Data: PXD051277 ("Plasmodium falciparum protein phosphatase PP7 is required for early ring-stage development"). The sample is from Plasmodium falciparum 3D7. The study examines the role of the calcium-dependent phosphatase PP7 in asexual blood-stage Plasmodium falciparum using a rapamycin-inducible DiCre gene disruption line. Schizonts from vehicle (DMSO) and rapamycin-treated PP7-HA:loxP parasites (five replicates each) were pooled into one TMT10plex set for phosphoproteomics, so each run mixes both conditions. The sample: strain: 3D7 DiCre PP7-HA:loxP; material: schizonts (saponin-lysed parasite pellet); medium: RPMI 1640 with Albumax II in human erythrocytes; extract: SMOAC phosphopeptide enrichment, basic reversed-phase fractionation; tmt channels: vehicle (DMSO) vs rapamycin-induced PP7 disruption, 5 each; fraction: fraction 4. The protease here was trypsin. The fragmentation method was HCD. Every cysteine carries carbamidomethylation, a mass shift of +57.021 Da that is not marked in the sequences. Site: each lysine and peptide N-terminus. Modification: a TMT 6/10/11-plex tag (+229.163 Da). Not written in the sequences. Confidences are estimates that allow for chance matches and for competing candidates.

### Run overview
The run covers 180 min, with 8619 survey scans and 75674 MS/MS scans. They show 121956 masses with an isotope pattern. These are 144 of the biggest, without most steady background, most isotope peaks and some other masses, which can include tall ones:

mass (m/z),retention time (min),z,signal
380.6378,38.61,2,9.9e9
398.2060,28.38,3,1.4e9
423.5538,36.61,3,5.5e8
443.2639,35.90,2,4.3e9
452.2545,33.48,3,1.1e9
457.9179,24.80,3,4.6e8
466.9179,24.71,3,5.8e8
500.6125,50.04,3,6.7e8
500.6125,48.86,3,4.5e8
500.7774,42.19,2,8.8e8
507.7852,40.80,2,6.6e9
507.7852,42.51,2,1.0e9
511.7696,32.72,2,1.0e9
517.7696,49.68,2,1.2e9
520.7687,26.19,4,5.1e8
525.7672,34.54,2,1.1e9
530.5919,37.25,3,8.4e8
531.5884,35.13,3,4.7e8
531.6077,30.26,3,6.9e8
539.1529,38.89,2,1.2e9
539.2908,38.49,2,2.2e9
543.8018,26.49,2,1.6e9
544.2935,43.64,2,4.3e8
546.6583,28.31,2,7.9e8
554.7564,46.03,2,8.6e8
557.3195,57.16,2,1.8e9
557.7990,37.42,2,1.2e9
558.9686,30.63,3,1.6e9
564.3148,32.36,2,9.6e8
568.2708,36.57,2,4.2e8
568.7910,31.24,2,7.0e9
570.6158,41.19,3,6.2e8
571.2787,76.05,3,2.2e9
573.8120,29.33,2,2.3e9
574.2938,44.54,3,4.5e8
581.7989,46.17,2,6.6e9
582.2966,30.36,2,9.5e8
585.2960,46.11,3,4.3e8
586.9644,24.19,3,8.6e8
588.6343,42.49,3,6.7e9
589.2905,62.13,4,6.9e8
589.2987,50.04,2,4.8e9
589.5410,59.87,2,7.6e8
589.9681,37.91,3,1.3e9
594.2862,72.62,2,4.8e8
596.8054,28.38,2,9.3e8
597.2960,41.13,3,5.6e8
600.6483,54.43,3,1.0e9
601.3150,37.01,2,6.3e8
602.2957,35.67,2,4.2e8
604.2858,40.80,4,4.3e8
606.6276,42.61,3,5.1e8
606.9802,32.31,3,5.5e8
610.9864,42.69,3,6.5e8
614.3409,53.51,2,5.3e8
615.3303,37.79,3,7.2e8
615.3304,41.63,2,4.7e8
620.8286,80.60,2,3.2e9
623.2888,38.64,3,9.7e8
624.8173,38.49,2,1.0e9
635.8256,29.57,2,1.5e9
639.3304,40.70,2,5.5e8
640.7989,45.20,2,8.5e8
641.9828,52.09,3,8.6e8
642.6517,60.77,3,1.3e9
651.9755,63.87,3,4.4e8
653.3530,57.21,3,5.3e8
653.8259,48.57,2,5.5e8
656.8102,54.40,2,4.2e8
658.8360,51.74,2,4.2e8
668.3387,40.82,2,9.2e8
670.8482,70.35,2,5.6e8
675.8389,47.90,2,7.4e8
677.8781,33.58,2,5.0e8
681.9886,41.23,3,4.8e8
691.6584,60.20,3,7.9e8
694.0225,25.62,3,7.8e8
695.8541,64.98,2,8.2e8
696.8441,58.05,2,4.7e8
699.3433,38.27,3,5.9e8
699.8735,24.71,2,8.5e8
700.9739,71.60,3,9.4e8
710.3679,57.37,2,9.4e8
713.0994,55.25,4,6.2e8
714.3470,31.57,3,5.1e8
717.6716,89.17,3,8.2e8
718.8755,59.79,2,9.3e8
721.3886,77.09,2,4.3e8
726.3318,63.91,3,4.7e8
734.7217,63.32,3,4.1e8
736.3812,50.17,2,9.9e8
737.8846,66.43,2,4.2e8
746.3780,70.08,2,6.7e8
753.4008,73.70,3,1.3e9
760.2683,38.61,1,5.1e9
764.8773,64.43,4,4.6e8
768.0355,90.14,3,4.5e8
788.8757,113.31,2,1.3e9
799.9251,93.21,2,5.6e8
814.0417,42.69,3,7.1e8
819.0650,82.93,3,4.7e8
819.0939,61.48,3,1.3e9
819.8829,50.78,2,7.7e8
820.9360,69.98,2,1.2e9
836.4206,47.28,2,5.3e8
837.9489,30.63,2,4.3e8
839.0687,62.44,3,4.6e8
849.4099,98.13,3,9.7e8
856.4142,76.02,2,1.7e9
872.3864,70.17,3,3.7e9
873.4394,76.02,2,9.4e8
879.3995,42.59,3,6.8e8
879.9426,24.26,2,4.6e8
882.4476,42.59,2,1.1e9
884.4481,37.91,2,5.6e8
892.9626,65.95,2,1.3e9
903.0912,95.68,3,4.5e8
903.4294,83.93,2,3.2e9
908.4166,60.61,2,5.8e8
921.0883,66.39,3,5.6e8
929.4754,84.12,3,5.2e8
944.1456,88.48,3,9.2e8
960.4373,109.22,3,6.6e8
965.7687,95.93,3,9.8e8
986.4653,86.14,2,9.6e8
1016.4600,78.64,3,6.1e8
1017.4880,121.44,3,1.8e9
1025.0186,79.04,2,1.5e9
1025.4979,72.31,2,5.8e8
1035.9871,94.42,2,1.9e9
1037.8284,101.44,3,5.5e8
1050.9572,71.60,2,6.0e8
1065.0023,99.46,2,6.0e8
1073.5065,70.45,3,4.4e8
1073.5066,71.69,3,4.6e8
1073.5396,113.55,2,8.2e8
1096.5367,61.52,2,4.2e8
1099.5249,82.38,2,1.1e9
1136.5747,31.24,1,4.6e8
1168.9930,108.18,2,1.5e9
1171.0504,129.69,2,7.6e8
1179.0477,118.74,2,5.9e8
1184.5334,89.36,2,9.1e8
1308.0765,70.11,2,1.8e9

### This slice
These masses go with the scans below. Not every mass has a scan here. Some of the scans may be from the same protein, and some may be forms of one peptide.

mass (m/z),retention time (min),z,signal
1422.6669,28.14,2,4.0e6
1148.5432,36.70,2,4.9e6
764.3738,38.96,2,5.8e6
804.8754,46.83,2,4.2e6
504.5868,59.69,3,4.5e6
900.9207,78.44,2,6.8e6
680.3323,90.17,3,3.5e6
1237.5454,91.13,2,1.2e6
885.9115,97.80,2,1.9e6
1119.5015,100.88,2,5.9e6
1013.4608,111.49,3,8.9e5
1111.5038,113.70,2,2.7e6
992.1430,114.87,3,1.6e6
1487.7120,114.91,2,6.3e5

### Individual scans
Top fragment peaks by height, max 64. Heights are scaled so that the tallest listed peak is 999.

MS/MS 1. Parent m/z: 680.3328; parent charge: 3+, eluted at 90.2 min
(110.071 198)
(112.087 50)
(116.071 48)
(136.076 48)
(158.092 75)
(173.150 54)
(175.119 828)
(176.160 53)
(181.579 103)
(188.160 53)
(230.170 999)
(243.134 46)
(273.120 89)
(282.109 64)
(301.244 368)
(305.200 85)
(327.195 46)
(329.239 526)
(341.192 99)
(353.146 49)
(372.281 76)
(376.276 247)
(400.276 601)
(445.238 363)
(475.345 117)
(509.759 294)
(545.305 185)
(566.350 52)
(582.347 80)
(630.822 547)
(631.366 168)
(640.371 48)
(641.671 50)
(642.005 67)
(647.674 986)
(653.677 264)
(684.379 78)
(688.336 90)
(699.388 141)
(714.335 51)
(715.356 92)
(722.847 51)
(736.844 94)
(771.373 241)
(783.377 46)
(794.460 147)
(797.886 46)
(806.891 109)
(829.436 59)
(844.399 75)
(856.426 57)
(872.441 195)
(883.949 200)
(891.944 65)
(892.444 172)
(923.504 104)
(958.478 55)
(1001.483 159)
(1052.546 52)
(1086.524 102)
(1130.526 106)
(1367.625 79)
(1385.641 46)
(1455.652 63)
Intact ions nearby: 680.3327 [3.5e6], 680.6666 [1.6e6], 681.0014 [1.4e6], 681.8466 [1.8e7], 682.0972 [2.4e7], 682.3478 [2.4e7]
What each peak is: 230.17 [tag ion], 647.67 [prec-H3PO4(3+)], 175.12 [y1], 400.28 [b2], 630.82 [y11(2+)], 329.24 [b1], 301.24 [a1], 445.24 [y8(2+)], 509.76 [y9(2+)], 771.37 [y14-H3PO4(2+)], 883.95 [b15-H3PO4(2+)], 872.44 [y8-NH3], 545.31 [y5], 892.44 [b6], 1001.48 [y9-NH3], 794.46 [b6-H3PO4], 806.89 [y15-H3PO4(2+)], 1130.53 [y10-NH3], 923.50 [b7-H3PO4], 688.34 [y12(2+)], 273.12 [y2-NH3], 684.38 [y6-NH3], 372.28 [a2], 158.09 [y1-NH3], 566.35 [b4-H3PO4], 1052.55 [b8-H3PO4], 722.85 [y13-H3PO4(2+)], 112.09 [immonium R-NH3], 243.13 [int(IE)]
Putative IDs:
1) VAPS[Phospho]DIEEGMRVGVDR, probability 99%

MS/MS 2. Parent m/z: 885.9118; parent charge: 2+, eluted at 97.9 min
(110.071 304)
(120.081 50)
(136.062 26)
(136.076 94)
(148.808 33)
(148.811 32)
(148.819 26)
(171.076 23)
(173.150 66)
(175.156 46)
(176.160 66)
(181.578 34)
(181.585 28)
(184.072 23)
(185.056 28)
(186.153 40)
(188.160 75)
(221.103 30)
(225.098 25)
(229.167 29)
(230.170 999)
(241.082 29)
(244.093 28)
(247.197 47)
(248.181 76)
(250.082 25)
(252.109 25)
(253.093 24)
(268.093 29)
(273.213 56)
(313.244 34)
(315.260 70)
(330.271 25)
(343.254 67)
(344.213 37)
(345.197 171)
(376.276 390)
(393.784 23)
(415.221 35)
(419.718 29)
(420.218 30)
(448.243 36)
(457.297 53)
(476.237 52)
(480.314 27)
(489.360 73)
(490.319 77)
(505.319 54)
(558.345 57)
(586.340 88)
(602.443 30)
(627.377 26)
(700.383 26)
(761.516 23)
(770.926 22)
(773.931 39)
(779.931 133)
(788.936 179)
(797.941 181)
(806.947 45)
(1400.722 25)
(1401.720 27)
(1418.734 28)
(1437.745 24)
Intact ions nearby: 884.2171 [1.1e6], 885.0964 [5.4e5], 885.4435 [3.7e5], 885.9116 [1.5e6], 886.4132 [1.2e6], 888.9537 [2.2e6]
What each peak is: 230.17 [tag ion], 376.28 [y1], 345.20 [b1], 489.36 [y2], 476.24 [b2], 448.24 [a2], 602.44 [y3]
Putative IDs:
1) DMS[Phospho]SNSAS[Phospho]LIK, probability 20%
2) DMS[Phospho]SNS[Phospho]ASLIK, probability 20%
3) DMSS[Phospho]NSAS[Phospho]LIK, probability 20%
4) DMSS[Phospho]NS[Phospho]ASLIK, probability 15%
5) another sequence or form, probability 25%
The peaks do not settle the modification site.

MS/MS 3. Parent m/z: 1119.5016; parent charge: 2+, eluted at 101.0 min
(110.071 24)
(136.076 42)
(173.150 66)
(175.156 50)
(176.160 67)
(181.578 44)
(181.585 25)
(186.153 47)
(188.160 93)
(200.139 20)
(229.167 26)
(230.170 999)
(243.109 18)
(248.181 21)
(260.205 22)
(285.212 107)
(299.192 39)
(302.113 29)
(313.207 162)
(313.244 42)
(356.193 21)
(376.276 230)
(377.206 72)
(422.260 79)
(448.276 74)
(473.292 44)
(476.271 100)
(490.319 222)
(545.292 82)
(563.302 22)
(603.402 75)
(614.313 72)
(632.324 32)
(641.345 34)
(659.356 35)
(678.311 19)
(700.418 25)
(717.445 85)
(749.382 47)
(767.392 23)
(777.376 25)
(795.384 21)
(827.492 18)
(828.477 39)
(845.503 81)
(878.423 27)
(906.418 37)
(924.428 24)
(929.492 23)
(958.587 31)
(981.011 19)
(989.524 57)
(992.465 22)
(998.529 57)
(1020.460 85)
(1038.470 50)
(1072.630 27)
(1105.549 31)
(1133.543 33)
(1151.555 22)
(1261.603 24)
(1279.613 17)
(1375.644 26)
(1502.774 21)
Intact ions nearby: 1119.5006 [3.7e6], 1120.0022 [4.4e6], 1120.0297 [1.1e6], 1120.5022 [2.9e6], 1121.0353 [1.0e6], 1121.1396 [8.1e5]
What each peak is: 230.17 [tag ion], 376.28 [y1], 490.32 [y2], 476.27 [b2-CH4SO], 717.45 [y4], 845.50 [y5], 603.40 [y3], 377.21 [b1], 473.29 [y2-NH3], 136.08 [immonium Y], 828.48 [y5-NH3], 958.59 [y6], 1072.63 [y7], 700.42 [y4-NH3], 563.30 [b3-CH4SO], 356.19 [int(NIQ)]
Putative IDs:
1) M[Oxidation]YSS[Phospho]Y[Phospho]ENIQNINK, probability 20%
2) M[Oxidation]YS[Phospho]SY[Phospho]ENIQNINK, probability 20%
3) M[Oxidation]Y[Phospho]SSY[Phospho]ENIQNINK, probability 15%
4) M[Oxidation]Y[Phospho]SS[Phospho]YENIQNINK, probability 15%
5) another sequence or form, probability 30%
The peaks do not settle the modification site.

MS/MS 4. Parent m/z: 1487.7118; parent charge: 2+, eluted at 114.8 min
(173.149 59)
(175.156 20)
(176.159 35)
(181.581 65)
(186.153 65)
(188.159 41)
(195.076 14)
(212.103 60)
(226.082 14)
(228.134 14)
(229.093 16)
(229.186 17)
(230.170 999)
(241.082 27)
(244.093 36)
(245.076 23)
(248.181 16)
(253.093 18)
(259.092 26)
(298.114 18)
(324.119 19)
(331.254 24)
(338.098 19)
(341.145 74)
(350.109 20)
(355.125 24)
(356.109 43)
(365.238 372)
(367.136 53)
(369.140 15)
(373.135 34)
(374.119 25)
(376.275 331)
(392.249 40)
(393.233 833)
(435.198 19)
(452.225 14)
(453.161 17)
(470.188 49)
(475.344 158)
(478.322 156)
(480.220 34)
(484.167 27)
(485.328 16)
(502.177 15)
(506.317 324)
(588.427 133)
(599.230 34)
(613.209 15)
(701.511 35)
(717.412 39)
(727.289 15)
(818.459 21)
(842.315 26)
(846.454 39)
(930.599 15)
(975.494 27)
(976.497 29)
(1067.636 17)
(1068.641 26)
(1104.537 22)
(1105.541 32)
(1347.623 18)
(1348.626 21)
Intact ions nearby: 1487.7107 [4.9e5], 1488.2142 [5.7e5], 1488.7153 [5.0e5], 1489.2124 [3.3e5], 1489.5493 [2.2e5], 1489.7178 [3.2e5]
What each peak is: 230.17 [tag ion], 393.23 [b1], 365.24 [a1], 376.28 [y1], 506.32 [b2], 475.34 [y2], 478.32 [a2], 588.43 [y3], 341.15 [int(PNE)], 212.10 [int(PN)], 470.19 [int(PNEE)], 356.11 [int(DEE-H2O)], 717.41 [b4], 846.45 [b5], 244.09 [int(NE)], 701.51 [y4], 373.14 [int(NEE)], 599.23 [int(PNEEE)], 976.50 [b6 13C], 975.49 [b6], 241.08 [int(EE-H2O)], 259.09 [int(EE)], 374.12 [int(DEE)], 355.13 [int(NEE-H2O)], 245.08 [int(DE)], 1104.54 [b7], 818.46 [a5], 1348.63 [b9 13C], 1347.62 [b9], 229.09 [int(NN)], 727.29 [int(PNEEEQ)], 502.18 [int(NEEE)], 226.08 [int(NE-H2O)], 228.13 [int(NI)]
Putative IDs:
1) YIPNEEEQDEELCS[Phospho]NNILVK, probability 99%

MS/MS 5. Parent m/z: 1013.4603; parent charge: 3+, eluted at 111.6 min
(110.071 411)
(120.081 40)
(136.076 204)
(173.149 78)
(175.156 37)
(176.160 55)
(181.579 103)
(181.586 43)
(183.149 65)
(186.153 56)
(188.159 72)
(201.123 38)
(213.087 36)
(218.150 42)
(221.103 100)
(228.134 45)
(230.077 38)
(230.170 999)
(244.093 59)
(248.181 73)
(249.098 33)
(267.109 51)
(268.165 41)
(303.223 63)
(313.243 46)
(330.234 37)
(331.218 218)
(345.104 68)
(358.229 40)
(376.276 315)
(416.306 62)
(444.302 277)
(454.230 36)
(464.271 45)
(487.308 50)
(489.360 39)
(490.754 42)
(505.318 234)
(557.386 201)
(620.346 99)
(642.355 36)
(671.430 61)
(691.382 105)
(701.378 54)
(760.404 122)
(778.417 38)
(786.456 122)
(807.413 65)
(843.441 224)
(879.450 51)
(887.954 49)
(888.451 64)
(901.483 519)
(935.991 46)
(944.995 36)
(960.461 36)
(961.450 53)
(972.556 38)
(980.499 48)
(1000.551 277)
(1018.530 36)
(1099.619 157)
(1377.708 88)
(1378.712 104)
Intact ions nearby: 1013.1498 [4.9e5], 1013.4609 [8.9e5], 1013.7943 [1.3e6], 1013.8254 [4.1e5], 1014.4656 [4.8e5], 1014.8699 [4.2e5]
What each peak is: 230.17 [tag ion], 901.48 [b6], 110.07 [immonium H], 376.28 [y1], 444.30 [b2], 1000.55 [b7], 505.32 [y2], 331.22 [b1], 136.08 [immonium Y], 557.39 [b3], 1099.62 [b8], 760.40 [y5-H3PO4], 786.46 [b5], 691.38 [y4], 1378.71 [b10 13C], 620.35 [y3], 1377.71 [b10], 345.10 [int(NDD)], 303.22 [a1], 416.31 [a2], 671.43 [b4], 244.09 [int(NE)], 267.11 [int(EH)], 487.31 [y2-H2O], 228.13 [int(IN)], 230.08 [int(ND)], 972.56 [a7], 249.10 [int(EH-H2O)]
Putative IDs:
1) TIINDDVVYDINEEHT[Phospho]S[Phospho]ADEK, probability 90%

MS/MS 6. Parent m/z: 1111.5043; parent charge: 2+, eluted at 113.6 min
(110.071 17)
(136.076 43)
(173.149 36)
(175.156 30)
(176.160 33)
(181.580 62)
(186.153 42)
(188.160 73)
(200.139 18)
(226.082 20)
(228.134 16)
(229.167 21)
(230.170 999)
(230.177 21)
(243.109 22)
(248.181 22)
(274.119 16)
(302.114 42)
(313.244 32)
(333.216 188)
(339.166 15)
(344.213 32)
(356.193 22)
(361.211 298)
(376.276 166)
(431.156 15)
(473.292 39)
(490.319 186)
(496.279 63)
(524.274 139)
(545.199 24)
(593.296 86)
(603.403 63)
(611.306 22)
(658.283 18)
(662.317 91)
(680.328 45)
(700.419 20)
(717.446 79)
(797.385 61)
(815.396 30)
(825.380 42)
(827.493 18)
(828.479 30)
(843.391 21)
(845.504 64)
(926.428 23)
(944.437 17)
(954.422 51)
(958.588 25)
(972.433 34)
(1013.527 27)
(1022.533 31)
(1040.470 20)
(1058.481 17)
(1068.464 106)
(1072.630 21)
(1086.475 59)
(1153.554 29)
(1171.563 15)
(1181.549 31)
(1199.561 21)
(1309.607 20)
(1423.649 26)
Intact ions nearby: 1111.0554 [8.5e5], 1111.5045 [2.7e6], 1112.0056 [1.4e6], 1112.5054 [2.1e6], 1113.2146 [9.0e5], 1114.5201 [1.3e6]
What each peak is: 230.17 [tag ion], 361.21 [b1], 333.22 [a1], 490.32 [y2], 376.28 [y1], 524.27 [b2], 593.30 [b3-H2O], 717.45 [y4], 845.50 [y5], 496.28 [a2], 603.40 [y3], 680.33 [b4-H3PO4], 136.08 [immonium Y], 473.29 [y2-NH3], 828.48 [y5-NH3], 958.59 [y6], 611.31 [b3], 356.19 [int(NIQ)], 1072.63 [y7], 700.42 [y4-NH3]
Putative IDs:
1) MYSS[Phospho]Y[Phospho]ENIQNINK, probability 85%
2) MYS[Phospho]SY[Phospho]ENIQNINK, probability 10%
The peaks do not settle the modification site.

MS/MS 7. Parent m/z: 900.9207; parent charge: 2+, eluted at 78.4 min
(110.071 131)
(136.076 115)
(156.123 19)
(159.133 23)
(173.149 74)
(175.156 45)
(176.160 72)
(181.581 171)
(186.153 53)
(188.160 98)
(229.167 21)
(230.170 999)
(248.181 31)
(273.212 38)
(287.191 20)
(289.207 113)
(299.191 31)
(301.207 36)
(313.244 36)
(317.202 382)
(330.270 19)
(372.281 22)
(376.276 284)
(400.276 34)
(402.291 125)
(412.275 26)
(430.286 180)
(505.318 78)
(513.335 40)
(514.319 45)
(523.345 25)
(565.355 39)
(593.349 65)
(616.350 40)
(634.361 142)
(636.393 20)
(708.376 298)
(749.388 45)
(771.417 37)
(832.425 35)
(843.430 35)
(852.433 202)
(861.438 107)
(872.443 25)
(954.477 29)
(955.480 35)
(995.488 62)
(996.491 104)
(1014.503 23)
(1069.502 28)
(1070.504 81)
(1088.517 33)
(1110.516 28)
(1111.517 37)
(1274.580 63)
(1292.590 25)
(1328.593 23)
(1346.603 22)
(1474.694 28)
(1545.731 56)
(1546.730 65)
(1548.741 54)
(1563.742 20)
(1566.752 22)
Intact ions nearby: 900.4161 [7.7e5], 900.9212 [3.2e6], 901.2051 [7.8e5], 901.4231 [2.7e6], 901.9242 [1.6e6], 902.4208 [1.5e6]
What each peak is: 230.17 [tag ion], 317.20 [b1], 708.38 [b4], 376.28 [y1], 430.29 [b2], 634.36 [y3], 402.29 [a2], 136.08 [immonium Y], 289.21 [a1], 505.32 [y2], 593.35 [b3], 995.49 [y6-H3PO4], 749.39 [y4], 616.35 [y3-H2O], 565.36 [a3], 1111.52 [y7-H3PO4 13C], 832.43 [y5-H3PO4], 955.48 [b6-H3PO4 13C], 954.48 [b6-H3PO4], 1110.52 [y7-H3PO4], 1069.50 [b7-H3PO4], 412.28 [b2-H2O]
Putative IDs:
1) SIYDYT[Phospho]DEEK, probability 99%

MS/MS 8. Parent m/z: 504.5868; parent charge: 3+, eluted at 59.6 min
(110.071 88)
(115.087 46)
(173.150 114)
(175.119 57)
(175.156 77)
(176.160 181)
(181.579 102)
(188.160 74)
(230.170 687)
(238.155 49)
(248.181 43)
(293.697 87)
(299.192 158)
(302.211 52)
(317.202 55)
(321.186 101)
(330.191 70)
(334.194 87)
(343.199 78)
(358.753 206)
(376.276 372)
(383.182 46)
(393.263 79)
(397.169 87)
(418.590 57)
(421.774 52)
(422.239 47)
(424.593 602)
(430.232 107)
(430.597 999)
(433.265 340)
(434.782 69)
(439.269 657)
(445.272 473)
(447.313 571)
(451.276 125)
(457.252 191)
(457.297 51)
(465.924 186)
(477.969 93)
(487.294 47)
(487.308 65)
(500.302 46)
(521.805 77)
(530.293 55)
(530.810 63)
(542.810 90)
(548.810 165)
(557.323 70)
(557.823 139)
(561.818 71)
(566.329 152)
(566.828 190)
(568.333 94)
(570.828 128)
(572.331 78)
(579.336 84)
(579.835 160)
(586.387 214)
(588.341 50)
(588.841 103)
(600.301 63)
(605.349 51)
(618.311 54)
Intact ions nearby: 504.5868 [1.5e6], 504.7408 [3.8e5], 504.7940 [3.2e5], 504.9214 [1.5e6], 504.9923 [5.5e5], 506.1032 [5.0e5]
What each peak is: 230.17 [tag ion], 447.31 [y2], 376.28 [y1], 586.39 [y3-NH3], 358.75 [y4(2+)], 430.23 [b2-H3PO4], 397.17 [b1], 293.70 [y3-NH3(2+)], 393.26 [y5-H3PO4(2+)], 302.21 [y3(2+)]
Putative IDs:
1) S[Phospho]MTS[Phospho]LRAK, probability 65%
2) SMT[Phospho]S[Phospho]LRAK, probability 20%
3) S[Phospho]MT[Phospho]SLRAK, probability 10%
The peaks do not settle the modification site.

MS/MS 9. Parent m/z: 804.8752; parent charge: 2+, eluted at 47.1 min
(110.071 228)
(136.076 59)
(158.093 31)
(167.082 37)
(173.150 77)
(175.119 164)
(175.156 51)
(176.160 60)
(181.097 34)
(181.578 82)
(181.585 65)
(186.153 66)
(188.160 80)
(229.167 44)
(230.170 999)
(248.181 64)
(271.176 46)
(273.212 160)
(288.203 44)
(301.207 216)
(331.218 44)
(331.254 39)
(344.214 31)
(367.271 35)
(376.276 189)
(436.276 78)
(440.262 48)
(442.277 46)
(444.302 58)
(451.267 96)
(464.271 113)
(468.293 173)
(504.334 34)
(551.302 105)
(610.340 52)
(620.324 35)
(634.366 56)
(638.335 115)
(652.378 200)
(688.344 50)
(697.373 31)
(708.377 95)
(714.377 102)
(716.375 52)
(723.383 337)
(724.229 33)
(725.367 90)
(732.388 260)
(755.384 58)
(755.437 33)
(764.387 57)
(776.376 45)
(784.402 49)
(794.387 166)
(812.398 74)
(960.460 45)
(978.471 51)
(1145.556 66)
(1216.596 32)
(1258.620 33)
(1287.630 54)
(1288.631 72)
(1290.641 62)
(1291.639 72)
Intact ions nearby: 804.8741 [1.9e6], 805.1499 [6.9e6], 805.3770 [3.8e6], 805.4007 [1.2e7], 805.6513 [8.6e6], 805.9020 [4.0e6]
What each peak is: 230.17 [tag ion], 301.21 [b1], 652.38 [y6-CH4SO], 468.29 [y4-CH4SO], 794.39 [b6-H3PO4], 175.12 [y1], 273.21 [a1], 638.34 [b4], 464.27 [b2], 551.30 [b3], 725.37 [b5], 436.28 [a2], 136.08 [immonium Y], 755.38 [prec-H3PO4(2+)], 610.34 [a4], 716.38 [y6], 978.47 [b8-H3PO4], 271.18 [y2-NH3], 288.20 [y2], 620.32 [b4-H2O], 697.37 [a5], 158.09 [y1-NH3]
Putative IDs:
1) AYSSSS[Phospho]PSPM[Oxidation]LR selected as M+1, probability 65%
2) AYSSSSPS[Phospho]PM[Oxidation]LR selected as M+1, probability 25%
The peaks do not settle the modification site.

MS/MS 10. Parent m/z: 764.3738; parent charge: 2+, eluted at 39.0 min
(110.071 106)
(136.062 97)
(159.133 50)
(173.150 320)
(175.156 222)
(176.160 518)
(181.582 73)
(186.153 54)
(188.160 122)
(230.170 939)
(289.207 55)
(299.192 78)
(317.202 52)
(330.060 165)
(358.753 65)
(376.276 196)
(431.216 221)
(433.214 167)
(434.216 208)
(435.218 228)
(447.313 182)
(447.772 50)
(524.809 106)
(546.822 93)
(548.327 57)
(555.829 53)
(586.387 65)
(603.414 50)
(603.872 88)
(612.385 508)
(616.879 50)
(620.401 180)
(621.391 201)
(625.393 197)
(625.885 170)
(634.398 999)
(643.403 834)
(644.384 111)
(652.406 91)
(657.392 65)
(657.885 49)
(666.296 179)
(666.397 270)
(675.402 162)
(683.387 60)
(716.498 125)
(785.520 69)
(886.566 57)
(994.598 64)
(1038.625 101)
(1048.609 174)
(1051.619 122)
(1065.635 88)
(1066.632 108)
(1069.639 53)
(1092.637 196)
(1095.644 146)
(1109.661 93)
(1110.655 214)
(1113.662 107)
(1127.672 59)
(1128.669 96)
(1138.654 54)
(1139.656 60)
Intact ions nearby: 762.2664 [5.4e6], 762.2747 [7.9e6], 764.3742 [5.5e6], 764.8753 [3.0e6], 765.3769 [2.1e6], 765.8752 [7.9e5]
What each peak is: 230.17 [tag ion], 376.28 [y1], 447.31 [y2], 716.50 [y4], 785.52 [y5-H3PO4], 358.75 [y4(2+)], 586.39 [y3-NH3], 886.57 [y6-H3PO4], 603.41 [y3]
Putative IDs:
1) S[Phospho]M[Oxidation]TS[Phospho]LRAK, probability 65%
2) SM[Oxidation]T[Phospho]S[Phospho]LRAK, probability 25%
3) another sequence or form, probability 10%
The peaks do not settle the modification site.

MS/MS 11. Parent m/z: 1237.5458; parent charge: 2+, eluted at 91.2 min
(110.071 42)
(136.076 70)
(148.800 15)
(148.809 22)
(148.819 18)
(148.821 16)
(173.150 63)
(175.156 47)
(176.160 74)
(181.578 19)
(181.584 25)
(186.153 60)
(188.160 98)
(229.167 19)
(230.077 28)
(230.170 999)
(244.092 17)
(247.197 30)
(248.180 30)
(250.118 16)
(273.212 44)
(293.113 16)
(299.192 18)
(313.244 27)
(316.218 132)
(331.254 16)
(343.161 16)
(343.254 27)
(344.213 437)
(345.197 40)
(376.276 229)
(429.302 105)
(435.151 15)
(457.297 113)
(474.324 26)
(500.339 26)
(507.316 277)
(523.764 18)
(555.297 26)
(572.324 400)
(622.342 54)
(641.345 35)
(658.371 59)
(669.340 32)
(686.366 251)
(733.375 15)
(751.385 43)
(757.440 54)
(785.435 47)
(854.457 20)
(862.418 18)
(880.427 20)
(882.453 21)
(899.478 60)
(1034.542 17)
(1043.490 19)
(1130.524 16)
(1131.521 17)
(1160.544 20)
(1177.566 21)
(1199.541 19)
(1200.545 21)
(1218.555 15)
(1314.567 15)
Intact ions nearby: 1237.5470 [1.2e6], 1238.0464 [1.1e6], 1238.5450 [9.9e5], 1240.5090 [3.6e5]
What each peak is: 230.17 [tag ion], 344.21 [b1], 572.32 [b3], 507.32 [y2], 686.37 [b4], 376.28 [y1], 316.22 [a1], 457.30 [b2], 429.30 [a2], 136.08 [immonium Y], 899.48 [b6], 658.37 [a4], 757.44 [a5], 622.34 [y3], 785.44 [b5], 751.39 [y4], 669.34 [b4-NH3], 230.08 [int(DN)], 555.30 [b3-NH3], 1177.57 [b8], 882.45 [b6-NH3], 1200.55 [y8-H3PO4 13C], 1160.54 [b8-NH3], 880.43 [y5], 1043.49 [y6], 1199.54 [y8-H3PO4], 862.42 [y5-H2O], 1131.52 [y7 13C], 1130.52 [y7], 293.11 [int(YE)], 343.16 [int(IDN)], 1314.57 [y9-H3PO4], 733.38 [y4-H2O]
Putative IDs:
1) NIDNVNYDS[Phospho]SYEEDMK, probability 95%

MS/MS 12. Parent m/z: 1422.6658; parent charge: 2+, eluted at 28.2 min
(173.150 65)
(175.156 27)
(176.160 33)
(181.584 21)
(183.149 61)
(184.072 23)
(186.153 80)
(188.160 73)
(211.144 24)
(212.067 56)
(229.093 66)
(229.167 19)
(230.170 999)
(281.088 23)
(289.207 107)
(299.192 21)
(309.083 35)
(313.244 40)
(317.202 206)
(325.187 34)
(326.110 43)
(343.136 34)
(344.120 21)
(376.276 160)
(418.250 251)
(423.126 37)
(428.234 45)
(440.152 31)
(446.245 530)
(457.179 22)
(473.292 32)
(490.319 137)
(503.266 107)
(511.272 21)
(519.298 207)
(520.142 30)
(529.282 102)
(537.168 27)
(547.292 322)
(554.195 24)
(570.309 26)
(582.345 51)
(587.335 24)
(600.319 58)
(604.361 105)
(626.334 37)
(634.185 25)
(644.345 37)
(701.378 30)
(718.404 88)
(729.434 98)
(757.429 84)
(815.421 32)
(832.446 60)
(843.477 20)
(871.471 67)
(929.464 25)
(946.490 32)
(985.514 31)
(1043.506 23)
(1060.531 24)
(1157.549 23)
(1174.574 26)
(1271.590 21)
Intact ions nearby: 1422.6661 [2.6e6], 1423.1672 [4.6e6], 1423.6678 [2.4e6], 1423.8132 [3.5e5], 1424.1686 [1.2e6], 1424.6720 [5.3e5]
What each peak is: none
Putative IDs: no peptide assigned

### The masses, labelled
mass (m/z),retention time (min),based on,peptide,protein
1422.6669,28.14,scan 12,unlabelled,-
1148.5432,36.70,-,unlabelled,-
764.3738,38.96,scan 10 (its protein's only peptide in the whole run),S[Phospho]M[Oxidation]TS[Phospho]LRAK (site uncertain),"60S ribosomal protein L7, putative (O97250) (rests on one peptide)"
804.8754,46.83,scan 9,AYSSSS[Phospho]PSPM[Oxidation]LR selected as M+1 (site uncertain),PF3D7_0207100
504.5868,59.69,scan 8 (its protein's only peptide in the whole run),S[Phospho]MTS[Phospho]LRAK (site uncertain),"60S ribosomal protein L7, putative (O97250) (rests on one peptide)"
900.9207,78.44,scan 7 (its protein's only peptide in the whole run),SIYDYT[Phospho]DEEK,FKBP35 (rests on one peptide)
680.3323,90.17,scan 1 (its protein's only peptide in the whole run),VAPS[Phospho]DIEEGMRVGVDR,"26S protease regulatory subunit 7, putative (Q8IEK3) (rests on one peptide)"
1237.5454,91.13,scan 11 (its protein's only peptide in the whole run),NIDNVNYDS[Phospho]SYEEDMK,"Zinc finger protein, putative (Q8IAN9) (rests on one peptide)"
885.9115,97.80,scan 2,DMS[Phospho]SNSAS[Phospho]LIK (only a guess),"PF3D7_0207100, if the peptide is right"
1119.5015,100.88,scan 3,M[Oxidation]YSS[Phospho]Y[Phospho]ENIQNINK (only a guess),"PF3D7_0207100, if the peptide is right"
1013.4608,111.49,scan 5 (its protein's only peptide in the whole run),TIINDDVVYDINEEHT[Phospho]S[Phospho]ADEK,"CCR4-NOT transcription complex subunit 2, putative (Q8II77) (rests on one peptide)"
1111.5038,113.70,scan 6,MYSS[Phospho]Y[Phospho]ENIQNINK (site uncertain),PF3D7_0207100
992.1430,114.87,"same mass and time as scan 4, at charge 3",YIPNEEEQDEELCS[Phospho]NNILVK,PF3D7_0207100
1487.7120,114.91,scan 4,YIPNEEEQDEELCS[Phospho]NNILVK,PF3D7_0207100

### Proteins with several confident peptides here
- Scans 4, 6 and 9: 3 peptides of Uncharacterized protein PF3D7_0207100 (PF3D7_0207100, O96160). These scans cover residues 838-857, 901-913 and 1657-1668 of its 1745 residues. Scans 2 and 3 may belong here too.